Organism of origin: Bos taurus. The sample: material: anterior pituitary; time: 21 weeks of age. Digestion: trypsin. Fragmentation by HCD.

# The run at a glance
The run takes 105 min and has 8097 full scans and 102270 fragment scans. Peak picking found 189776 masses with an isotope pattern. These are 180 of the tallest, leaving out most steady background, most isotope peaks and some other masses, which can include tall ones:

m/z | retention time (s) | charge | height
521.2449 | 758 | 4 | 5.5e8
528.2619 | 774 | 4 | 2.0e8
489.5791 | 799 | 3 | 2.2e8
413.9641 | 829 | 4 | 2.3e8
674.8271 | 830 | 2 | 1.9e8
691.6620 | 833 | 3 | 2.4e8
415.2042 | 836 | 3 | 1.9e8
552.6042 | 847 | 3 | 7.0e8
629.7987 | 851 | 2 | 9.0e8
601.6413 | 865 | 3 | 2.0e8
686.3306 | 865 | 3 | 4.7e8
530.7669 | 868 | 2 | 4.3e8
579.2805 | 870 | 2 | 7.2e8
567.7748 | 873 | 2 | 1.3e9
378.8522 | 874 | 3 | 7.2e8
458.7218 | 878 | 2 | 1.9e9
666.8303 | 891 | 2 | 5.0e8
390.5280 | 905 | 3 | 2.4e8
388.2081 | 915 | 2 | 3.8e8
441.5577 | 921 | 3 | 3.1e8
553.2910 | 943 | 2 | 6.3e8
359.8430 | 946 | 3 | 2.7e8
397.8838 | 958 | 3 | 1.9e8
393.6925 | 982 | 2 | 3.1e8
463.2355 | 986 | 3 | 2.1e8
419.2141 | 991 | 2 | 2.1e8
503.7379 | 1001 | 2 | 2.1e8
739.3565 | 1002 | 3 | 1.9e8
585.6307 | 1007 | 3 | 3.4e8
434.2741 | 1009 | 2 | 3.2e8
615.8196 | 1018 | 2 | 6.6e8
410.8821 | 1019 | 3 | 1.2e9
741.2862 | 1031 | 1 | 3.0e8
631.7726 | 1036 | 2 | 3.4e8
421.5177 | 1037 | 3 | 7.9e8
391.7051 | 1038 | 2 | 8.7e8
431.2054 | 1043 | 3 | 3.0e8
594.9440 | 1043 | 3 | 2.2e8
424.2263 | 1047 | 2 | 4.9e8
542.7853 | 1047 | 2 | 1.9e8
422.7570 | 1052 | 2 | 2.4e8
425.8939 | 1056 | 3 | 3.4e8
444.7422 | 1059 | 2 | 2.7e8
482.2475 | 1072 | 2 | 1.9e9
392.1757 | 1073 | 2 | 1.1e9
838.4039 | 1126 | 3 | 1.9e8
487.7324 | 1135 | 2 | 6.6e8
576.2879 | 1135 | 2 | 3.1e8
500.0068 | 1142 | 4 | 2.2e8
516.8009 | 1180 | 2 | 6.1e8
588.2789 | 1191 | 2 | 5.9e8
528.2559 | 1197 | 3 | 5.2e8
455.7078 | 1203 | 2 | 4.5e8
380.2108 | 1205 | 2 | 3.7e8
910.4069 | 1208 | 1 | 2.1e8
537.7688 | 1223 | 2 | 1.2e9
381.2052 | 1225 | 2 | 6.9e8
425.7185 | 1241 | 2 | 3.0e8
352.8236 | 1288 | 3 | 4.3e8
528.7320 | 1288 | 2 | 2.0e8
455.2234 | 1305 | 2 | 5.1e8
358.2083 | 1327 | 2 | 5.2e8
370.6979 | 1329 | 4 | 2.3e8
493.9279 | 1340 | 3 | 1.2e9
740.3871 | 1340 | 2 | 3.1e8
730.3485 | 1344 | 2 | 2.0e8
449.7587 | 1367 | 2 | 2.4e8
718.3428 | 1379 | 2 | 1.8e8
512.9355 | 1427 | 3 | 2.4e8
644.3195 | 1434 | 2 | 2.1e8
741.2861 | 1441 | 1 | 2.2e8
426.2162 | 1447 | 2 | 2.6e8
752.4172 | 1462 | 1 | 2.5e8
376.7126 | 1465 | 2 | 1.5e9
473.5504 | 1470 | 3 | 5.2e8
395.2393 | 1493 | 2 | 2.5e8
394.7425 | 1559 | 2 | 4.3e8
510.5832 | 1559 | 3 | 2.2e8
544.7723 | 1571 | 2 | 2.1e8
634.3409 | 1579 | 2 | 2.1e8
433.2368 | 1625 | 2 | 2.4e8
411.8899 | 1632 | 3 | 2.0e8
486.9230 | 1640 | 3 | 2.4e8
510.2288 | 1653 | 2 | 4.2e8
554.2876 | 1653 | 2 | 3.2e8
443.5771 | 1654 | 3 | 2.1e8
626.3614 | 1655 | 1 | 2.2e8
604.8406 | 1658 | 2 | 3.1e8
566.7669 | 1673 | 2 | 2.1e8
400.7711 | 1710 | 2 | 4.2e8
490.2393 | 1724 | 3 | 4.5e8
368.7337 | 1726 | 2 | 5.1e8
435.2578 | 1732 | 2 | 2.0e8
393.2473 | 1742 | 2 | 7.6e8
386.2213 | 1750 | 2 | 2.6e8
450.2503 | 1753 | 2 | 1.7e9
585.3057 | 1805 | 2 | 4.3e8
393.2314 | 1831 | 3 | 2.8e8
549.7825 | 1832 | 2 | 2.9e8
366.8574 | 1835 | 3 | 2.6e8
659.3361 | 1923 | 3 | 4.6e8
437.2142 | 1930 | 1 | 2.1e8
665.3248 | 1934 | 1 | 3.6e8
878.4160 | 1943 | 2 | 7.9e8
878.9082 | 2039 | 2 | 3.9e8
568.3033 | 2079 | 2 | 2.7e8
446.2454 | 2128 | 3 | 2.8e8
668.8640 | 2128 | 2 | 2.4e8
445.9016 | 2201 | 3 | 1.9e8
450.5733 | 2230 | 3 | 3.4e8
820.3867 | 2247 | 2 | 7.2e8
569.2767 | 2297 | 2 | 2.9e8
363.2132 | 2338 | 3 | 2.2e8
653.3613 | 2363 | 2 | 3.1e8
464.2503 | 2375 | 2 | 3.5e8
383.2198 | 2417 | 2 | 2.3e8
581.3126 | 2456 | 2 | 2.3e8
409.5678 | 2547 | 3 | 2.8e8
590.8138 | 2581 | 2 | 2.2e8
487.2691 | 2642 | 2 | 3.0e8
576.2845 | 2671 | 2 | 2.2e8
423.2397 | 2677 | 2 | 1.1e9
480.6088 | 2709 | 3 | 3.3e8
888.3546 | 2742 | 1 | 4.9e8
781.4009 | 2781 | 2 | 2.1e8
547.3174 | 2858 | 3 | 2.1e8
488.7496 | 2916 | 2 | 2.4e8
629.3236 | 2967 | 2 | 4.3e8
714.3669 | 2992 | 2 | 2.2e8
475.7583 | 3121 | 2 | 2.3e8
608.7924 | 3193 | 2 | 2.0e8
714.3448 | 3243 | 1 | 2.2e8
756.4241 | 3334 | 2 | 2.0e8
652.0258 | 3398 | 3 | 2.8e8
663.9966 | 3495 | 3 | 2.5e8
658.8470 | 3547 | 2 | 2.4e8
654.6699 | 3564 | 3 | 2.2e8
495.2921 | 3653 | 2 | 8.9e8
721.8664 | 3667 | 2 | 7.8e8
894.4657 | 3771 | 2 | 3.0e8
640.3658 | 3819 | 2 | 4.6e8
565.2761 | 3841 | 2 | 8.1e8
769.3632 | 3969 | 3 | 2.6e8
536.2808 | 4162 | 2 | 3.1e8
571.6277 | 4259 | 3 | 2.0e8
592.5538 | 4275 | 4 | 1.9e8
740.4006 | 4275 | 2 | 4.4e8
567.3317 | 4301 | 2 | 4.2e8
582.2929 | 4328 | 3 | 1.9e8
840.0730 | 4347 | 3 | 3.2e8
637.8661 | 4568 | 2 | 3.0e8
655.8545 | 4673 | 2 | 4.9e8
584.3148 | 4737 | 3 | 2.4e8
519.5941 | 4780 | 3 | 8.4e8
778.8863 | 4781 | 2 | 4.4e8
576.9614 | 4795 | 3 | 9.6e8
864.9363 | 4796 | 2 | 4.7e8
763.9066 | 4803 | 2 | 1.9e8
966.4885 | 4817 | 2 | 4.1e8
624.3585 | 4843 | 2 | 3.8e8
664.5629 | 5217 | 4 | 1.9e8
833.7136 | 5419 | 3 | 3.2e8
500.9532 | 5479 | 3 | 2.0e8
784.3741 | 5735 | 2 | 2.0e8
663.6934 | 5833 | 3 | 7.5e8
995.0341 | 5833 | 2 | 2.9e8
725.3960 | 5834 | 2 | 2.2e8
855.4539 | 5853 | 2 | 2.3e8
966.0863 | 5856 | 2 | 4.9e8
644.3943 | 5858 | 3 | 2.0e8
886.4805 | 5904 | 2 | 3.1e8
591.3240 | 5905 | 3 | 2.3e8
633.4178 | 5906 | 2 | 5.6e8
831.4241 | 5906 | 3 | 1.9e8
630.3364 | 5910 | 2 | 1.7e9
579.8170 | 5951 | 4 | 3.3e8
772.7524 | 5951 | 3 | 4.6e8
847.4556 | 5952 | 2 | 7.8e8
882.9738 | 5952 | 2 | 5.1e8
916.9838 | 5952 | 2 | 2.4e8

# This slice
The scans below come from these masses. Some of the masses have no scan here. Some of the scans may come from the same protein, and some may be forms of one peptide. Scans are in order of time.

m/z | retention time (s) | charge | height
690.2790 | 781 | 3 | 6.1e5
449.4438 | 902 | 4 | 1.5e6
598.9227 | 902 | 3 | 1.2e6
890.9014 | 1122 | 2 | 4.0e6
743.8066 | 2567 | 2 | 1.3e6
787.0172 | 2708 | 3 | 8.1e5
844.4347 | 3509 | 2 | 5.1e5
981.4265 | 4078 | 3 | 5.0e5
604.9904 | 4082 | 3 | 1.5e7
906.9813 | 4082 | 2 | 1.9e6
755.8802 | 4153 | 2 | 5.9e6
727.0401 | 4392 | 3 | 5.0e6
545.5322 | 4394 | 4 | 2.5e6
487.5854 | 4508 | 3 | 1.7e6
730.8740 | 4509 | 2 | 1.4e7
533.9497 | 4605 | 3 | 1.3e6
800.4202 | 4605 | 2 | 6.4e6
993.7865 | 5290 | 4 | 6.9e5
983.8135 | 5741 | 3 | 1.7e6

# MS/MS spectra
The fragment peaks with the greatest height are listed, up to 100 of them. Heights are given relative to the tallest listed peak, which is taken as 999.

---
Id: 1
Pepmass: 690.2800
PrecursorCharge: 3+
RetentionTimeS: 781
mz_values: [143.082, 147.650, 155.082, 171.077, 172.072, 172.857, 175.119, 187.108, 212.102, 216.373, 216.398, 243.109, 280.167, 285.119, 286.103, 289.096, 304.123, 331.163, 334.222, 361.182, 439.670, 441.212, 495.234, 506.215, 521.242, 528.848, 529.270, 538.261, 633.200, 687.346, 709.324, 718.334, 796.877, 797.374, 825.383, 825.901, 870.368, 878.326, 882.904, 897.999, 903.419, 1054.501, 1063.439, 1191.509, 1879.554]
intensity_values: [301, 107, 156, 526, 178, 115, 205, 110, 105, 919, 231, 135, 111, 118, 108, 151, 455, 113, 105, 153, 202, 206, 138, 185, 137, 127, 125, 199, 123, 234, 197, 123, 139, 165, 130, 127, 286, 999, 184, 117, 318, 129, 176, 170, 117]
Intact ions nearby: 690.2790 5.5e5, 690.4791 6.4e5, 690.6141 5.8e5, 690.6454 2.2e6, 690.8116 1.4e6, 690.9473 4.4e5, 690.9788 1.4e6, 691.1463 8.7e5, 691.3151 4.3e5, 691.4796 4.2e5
Candidate: RATAESASEC[+57.0215]QPC[+57.0215]DC[+57.0215]NGR
Assignment confidence: high
Protein: Laminin subunit gamma-1 (LAMC1, F1MD77)
What each peak is: y7 878.326; b9 903.419; b7 687.346; y1 175.119; y7^2+ 439.670; y4 506.215; b11 1191.509; b5 529.270

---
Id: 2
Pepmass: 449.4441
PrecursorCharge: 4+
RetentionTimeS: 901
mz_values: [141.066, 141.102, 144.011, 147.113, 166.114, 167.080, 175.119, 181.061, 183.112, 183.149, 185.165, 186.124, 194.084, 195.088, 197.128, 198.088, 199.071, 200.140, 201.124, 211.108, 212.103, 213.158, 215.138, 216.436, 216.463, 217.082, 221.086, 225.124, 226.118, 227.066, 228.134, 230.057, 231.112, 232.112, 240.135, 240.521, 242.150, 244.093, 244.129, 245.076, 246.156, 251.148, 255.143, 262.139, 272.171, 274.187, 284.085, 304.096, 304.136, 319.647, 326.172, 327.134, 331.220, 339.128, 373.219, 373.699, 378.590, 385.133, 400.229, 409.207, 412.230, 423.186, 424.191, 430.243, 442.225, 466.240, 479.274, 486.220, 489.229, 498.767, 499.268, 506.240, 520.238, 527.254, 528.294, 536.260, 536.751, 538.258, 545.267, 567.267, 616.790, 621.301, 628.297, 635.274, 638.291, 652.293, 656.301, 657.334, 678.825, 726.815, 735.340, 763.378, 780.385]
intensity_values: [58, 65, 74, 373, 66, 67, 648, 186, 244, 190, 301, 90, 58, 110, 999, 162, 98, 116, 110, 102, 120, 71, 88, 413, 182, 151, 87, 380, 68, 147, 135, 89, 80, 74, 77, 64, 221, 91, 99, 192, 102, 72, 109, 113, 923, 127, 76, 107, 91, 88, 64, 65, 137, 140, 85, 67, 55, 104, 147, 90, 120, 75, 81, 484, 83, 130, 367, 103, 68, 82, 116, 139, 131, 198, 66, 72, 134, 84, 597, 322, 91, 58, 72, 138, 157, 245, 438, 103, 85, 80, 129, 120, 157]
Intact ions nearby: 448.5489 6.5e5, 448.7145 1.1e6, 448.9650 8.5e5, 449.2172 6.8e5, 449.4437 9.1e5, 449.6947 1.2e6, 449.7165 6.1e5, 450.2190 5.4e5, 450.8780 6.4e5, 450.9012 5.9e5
Candidate: C[+57.0215]NGHASEC[+57.0215]VKNEFDK
Assignment confidence: high
Protein: Laminin subunit gamma-1 (LAMC1, F1MD77)
What each peak is: y1 147.113; y5 652.293; y6 780.385; y5-NH3 635.274; y4-H2O 520.238; y2 262.139; y2-H2O 244.129; y3 409.207

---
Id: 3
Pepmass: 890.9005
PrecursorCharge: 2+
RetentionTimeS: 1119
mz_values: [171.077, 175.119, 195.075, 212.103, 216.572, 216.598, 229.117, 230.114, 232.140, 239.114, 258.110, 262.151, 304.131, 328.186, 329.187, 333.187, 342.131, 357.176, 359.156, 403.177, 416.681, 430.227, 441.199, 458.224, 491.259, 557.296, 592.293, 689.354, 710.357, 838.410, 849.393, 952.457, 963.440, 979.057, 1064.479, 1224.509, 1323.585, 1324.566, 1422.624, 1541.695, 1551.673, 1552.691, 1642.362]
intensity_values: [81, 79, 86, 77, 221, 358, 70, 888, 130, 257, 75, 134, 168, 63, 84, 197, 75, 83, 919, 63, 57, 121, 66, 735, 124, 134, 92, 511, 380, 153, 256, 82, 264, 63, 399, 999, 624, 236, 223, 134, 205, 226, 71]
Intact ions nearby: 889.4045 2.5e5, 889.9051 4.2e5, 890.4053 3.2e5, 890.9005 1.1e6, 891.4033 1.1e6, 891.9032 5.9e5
Candidate: TQEVVC[+57.0215]TNC[+57.0215]PTGTTGR
Assignment confidence: very high
Protein: Laminin subunit gamma-1 (LAMC1, F1MD77)
What each peak is: y11 1224.509; b3 359.156; b2 230.114; b4 458.224; y12 1323.585; y7 689.354; y10 1064.479; y9 963.440; y8 849.393; y13 1422.624; y14 1551.673; y3 333.187; b5 557.296; y2 232.140; y5 491.259; a4 430.227; internal QEV 357.176; y1 175.119; b2-H2O 212.103; internal QE 258.110; b3-NH3 342.131; internal EV 229.117; b4-NH3 441.199; internal EVV 328.186; y8-NH3^2+ 416.681

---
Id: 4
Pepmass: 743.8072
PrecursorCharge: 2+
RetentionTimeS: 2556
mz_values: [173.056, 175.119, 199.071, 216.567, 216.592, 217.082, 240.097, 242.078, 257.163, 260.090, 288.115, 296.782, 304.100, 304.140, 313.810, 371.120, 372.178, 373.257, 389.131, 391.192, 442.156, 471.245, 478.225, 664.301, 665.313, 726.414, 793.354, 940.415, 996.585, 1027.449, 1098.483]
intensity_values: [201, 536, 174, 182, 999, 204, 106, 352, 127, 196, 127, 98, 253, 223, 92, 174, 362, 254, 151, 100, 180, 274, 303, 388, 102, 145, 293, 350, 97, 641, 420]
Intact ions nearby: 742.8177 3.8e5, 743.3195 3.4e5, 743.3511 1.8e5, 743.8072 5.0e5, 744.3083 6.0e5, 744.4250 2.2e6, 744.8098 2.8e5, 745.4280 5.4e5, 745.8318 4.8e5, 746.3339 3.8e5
Candidate: DGSEASFEWSSER
Assignment confidence: very high
Protein: Laminin subunit gamma-1 (LAMC1, F1MD77)
What each peak is: y8 1027.449; y1 175.119; y9 1098.483; y5 664.301; b3-H2O 242.078; y7 940.415; y4 478.225; y6 793.354; internal SE 217.082; b2 173.056; b3 260.090; b5-H2O 442.156; internal SE-H2O 199.071; b4-H2O 371.120; b4 389.131; y3 391.192

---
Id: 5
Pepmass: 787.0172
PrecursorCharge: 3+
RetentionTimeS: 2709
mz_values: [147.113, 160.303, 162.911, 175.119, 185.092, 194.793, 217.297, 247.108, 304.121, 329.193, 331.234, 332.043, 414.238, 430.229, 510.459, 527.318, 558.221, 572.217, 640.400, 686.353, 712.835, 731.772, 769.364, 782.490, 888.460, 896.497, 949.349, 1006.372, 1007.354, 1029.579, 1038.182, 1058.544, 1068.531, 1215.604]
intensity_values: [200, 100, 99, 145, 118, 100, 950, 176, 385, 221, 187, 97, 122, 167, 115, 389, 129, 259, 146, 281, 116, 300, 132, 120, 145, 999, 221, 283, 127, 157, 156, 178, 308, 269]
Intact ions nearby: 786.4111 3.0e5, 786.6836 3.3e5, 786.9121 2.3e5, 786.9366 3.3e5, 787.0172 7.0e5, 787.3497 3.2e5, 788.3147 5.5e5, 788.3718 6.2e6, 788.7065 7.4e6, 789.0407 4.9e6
Candidate: RC[+57.0215]ELC[+57.0215]DDGHFGDPLGSNGPVR with an M+1 precursor
Assignment confidence: high
Protein: Laminin subunit gamma-1 (LAMC1, F1MD77)
What each peak is: y9 896.497; y11 1068.531; b12^2+ 731.772; b8 1006.372; y7 686.353; y12 1215.604; b9^2+ 572.217; b7 949.349; y1 175.119

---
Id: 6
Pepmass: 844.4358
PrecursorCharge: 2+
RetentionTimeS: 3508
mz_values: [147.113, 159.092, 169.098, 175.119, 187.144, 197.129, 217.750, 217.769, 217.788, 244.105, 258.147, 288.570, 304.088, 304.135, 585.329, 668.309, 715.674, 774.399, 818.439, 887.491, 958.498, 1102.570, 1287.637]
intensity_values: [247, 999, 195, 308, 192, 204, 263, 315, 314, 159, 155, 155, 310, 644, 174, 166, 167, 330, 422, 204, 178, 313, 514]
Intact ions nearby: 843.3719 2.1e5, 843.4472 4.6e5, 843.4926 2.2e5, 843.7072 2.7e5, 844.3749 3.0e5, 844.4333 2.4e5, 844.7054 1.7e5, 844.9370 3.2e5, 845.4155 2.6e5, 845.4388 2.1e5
Candidate: ITWGQSQLQELQEK
Assignment confidence: high
Protein: Vacuolar ATPase assembly protein VMA22 (VMA22, Q3SZB5)
What each peak is: imm. W 159.092; y11 1287.637; y6 774.399; y9 1102.570; y1 147.113; y7 887.491; b2-H2O 197.129; a2 187.144; internal WG 244.105; y2-H2O 258.147

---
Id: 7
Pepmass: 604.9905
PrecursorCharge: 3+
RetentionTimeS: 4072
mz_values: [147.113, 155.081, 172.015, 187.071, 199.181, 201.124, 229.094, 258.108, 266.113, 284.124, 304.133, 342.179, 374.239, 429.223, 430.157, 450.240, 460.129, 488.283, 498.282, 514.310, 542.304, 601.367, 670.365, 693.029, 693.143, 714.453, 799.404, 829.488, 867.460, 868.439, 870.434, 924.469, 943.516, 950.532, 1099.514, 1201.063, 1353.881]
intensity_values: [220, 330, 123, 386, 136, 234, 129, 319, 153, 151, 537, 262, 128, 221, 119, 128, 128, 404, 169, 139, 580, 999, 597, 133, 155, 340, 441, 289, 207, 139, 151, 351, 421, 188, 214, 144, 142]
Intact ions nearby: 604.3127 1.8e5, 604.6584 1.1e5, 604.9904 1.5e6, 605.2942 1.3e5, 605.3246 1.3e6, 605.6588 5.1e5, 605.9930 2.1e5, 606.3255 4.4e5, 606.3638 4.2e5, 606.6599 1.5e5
Candidate: GRNTLQEANDILNNLK
Assignment confidence: very high
Protein: Laminin subunit gamma-1 (LAMC1, F1MD77)
What each peak is: y5 601.367; b6 670.365; b5 542.304; b7 799.404; y8 943.516; y4 488.283; y6 714.453; internal QE 258.108; y7 829.488; internal LNN 342.179; b4 429.223; y1 147.113; b10 1099.514; b8 870.434; a5 514.310; internal NN 229.094; y3 374.239; internal EAND 430.157

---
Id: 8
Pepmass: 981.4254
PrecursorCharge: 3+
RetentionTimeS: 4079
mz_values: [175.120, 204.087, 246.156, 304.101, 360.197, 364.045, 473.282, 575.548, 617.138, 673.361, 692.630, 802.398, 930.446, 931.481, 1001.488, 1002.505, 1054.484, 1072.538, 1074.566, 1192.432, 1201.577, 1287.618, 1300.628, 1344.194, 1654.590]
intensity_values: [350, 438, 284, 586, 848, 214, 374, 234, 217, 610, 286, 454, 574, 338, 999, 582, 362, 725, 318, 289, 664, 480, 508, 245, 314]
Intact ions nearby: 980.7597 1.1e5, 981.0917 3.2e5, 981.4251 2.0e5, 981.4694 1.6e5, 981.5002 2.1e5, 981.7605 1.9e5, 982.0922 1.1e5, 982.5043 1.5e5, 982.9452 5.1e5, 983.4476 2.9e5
Candidate: KQEDADQDMMMAGMASQAAQEAEINAR with an M+2 precursor
Assignment confidence: high
Protein: Laminin subunit gamma-1 (LAMC1, F1MD77)
What each peak is: y9 1001.488; y3 360.197; y10 1072.538; y6 673.361; y8 930.446; y12 1287.618; y7 802.398; y4 473.282; y1 175.120; y2 246.156

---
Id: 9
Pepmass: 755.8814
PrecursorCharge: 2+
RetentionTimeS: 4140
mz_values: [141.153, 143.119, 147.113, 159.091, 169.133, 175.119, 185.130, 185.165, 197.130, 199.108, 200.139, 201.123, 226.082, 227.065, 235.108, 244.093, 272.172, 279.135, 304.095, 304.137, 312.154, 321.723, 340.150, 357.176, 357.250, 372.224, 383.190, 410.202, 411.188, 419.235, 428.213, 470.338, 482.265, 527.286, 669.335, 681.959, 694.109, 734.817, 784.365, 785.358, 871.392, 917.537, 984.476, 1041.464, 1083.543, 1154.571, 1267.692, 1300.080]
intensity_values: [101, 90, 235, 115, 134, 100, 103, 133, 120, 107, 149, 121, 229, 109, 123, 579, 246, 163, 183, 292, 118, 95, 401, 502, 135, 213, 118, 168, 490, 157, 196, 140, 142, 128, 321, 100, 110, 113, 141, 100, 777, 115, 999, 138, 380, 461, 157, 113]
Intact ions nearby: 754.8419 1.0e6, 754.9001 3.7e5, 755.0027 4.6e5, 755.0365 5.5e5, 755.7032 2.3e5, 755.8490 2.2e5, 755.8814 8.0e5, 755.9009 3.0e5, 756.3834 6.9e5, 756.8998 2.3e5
Candidate: QDIAVISDSYFPR
Assignment confidence: very high
Protein: Laminin subunit gamma-1 (LAMC1, F1MD77)
What each peak is: y8 984.476; y7 871.392; b2 244.093; b3 357.176; b4-NH3 411.188; y10 1154.571; b3-NH3 340.150; y9 1083.543; y5 669.335; y2 272.172; b2-H2O 226.082; b4 428.213; b4-H2O 410.202; y3 419.235; y6 784.365; b5 527.286; internal IS 201.123; b2-NH3 227.065; internal IA 185.130; y1 175.119

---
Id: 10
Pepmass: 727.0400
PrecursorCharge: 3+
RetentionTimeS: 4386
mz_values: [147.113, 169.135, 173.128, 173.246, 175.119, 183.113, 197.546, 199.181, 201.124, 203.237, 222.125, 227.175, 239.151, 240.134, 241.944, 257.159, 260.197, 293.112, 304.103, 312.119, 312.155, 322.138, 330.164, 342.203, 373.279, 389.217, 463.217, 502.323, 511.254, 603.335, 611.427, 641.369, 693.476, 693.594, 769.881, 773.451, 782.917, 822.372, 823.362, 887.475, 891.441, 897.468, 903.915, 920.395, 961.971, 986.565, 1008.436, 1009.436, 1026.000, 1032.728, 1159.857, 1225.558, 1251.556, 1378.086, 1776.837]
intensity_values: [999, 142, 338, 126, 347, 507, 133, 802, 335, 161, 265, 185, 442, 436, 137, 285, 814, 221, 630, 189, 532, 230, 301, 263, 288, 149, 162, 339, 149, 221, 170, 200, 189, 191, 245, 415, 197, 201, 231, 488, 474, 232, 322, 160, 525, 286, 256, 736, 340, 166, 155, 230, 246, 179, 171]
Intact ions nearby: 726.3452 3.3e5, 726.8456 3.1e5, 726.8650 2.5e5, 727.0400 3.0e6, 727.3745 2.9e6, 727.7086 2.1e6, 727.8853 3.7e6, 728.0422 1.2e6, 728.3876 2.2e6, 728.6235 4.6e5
Candidate: KQEAAIMDYNRDIEEILK
Assignment confidence: high
Protein: Laminin subunit gamma-1 (LAMC1, F1MD77)
What each peak is: y1 147.113; y2 260.197; y16^2+ 961.971; b2-H2O 239.151; b2-NH3 240.134; y17^2+ 1026.000; y4 502.323; b15^2+ 903.915; y3 373.279; b2 257.159; y12^2+ 769.881; y15^2+ 897.468; b6 641.369; b5-NH3 511.254

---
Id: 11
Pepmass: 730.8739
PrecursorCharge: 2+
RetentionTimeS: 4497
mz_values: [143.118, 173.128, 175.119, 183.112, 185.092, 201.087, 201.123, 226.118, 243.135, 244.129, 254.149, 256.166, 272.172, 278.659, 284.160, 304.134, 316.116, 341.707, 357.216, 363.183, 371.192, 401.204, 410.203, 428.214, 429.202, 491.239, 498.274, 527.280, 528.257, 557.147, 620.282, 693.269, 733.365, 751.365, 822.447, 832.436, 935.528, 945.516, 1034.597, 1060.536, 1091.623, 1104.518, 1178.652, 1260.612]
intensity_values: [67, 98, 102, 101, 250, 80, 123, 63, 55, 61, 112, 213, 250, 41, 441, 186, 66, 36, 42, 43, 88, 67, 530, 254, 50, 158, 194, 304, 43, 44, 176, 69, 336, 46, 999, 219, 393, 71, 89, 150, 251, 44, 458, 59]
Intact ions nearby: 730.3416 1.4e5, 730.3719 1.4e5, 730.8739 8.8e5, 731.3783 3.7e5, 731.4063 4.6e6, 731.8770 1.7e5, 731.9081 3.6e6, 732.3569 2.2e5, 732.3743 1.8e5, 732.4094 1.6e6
Candidate: LSAEDLVLEGAGMR
Assignment confidence: very high
Protein: Laminin subunit gamma-1 (LAMC1, F1MD77)
What each peak is: y7 733.365; y8 832.436; y6 620.282; y5 491.239; y10 1060.536; b2 201.123; b3-H2O 254.149; y1 175.119; b2-H2O 183.112; a2 173.128; internal LEGA 371.192; y9 945.516; b4 401.204; internal AED 316.116; y12 1260.612; y3 363.183

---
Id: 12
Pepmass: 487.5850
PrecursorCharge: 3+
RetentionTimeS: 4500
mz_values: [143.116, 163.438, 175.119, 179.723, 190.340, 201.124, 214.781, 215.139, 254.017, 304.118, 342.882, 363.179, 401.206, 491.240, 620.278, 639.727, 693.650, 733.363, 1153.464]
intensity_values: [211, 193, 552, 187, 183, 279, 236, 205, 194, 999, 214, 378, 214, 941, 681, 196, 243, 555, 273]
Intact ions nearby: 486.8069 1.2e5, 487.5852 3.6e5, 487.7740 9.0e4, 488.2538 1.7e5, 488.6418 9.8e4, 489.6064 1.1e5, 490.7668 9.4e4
The same neutral mass as scan 11, in a different charge state and at about the same time. Shared peaks include scan 11's b2, b4, y1, y3, y5, y6 and y7.
Candidate: LSAEDLVLEGAGMR
Assignment confidence: very high
Protein: Laminin subunit gamma-1 (LAMC1, F1MD77)
What each peak is: y5 491.240; y6 620.278; y7 733.363; y1 175.119; y3 363.179; b2 201.124; b4 401.206

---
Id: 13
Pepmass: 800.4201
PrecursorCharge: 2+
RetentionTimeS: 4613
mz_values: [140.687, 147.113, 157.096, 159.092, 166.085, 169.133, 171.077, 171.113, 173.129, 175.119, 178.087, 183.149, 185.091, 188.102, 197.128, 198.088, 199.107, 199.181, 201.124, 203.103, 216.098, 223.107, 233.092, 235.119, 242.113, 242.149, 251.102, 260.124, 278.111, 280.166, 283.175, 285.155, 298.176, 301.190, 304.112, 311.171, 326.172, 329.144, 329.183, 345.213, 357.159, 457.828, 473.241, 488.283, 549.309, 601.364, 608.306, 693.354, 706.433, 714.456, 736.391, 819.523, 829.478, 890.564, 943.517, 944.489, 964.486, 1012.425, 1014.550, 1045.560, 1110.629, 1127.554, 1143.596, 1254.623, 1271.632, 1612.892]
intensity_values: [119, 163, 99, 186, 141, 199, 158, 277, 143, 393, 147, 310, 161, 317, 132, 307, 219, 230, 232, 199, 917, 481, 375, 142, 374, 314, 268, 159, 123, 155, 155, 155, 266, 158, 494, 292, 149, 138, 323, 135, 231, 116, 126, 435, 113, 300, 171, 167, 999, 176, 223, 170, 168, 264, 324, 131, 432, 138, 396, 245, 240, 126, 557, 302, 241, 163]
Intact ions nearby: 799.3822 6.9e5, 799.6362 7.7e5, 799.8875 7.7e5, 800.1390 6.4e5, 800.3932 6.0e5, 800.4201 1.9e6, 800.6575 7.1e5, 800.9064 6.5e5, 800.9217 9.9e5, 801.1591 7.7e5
Relative to scan 7, this peptide measures about 213.12 Da lighter. Shared peaks include scan 7's y1, y4, y5, y6, y7 and y8. Moved by the same mass: that scan's b4 to 216.098 (b2 here), b5 to 329.183 (b3 here).
Candidate: NTLQEANDILNNLK
Assignment confidence: very high
Protein: Laminin subunit gamma-1 (LAMC1, F1MD77)
What each peak is: b2 216.098; y10 1143.596; y4 488.283; y9 1014.550; y8 943.517; b3 329.183; a2 188.102; b2-H2O 198.088; y11-NH3 1254.623; y5 601.364; b3-H2O 311.171; y6 714.456; y7 829.478; y1 147.113; a3 301.190; internal QEA 329.144
Likely co-fragmented peptide: TTGIVM[+15.9949]DSGDGVTHTVPIYEGYALPHAILR (4+), giving y1 175.119; b2 203.103; b3 260.124; y6 706.433; y7 819.523; y14 1612.892

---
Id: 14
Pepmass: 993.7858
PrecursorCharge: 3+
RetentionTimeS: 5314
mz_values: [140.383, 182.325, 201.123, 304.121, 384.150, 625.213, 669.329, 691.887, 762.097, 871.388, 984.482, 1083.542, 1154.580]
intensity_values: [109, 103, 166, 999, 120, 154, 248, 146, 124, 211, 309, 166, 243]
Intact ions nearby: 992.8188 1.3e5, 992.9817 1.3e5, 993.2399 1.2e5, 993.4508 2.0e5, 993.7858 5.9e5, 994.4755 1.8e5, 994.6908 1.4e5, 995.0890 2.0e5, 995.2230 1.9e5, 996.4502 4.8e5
Candidate: DGSEASFEWSSERQDIAVISDSYFPR with an M+1 precursor
Assignment confidence: low
Protein: Laminin subunit gamma-1 (LAMC1, F1MD77), if the peptide is right
What each peak is: y8 984.482; y5 669.329; y10 1154.580; y7 871.388; y9 1083.542

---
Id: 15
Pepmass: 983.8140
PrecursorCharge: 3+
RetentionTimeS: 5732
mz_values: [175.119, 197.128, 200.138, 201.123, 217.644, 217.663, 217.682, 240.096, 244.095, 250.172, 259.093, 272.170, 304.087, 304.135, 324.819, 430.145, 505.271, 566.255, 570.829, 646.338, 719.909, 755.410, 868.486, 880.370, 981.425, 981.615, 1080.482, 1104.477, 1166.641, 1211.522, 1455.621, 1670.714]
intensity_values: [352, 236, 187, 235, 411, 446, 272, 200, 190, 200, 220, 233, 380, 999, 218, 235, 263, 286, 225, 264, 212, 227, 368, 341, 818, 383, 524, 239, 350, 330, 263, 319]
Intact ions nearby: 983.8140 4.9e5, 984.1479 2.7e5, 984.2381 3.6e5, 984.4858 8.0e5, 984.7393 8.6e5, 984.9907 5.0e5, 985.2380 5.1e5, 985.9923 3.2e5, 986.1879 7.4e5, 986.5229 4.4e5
Candidate: LRELENLIANLGTGDEMVTDQAFEDR
Assignment confidence: high
Protein: Laminin subunit gamma-1 (LAMC1, F1MD77)
What each peak is: y8 981.425; y9 1080.482; b7 868.486; y1 175.119; b10 1166.641; y7 880.370; y10 1211.522; y15 1670.714; y4 566.255; y12 1455.621; internal VT 201.123; b6 755.410

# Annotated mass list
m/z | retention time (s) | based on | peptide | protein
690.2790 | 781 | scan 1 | RATAESASEC[+57.0215]QPC[+57.0215]DC[+57.0215]NGR | LAMC1
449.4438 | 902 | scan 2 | C[+57.0215]NGHASEC[+57.0215]VKNEFDK | LAMC1
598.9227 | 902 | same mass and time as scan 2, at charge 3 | C[+57.0215]NGHASEC[+57.0215]VKNEFDK | LAMC1
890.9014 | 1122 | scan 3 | TQEVVC[+57.0215]TNC[+57.0215]PTGTTGR | LAMC1
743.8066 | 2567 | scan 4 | DGSEASFEWSSER | LAMC1
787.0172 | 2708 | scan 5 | RC[+57.0215]ELC[+57.0215]DDGHFGDPLGSNGPVR with an M+1 precursor | LAMC1
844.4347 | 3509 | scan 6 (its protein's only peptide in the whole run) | ITWGQSQLQELQEK | VMA22 (rests on one peptide)
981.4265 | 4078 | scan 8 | KQEDADQDMMMAGMASQAAQEAEINAR with an M+2 precursor | LAMC1
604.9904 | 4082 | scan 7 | GRNTLQEANDILNNLK | LAMC1
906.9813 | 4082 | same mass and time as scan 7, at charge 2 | GRNTLQEANDILNNLK | LAMC1
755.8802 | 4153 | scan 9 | QDIAVISDSYFPR | LAMC1
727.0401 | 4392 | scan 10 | KQEAAIMDYNRDIEEILK | LAMC1
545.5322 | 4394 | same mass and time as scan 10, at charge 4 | KQEAAIMDYNRDIEEILK | LAMC1
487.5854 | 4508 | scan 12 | LSAEDLVLEGAGMR | LAMC1
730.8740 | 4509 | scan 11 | LSAEDLVLEGAGMR | LAMC1
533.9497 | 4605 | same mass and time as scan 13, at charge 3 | NTLQEANDILNNLK | LAMC1
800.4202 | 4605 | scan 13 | NTLQEANDILNNLK | LAMC1
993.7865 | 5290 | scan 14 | DGSEASFEWSSERQDIAVISDSYFPR with an M+1 precursor (uncertain) | LAMC1, if the peptide is right
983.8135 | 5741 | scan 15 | LRELENLIANLGTGDEMVTDQAFEDR | LAMC1

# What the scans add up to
- Scans 1, 2, 3, 4, 5, 7, 8, 9, 10, 11, 12, 13 and 15: 12 peptides of Laminin subunit gamma-1 (LAMC1, F1MD77). These scans cover residues 287-301, 329-346, 531-556, 589-602, 786-822, 1048-1073, 1355-1370, 1477-1503 and 1566-1583 of its 1608 residues. Scan 14 may belong here too.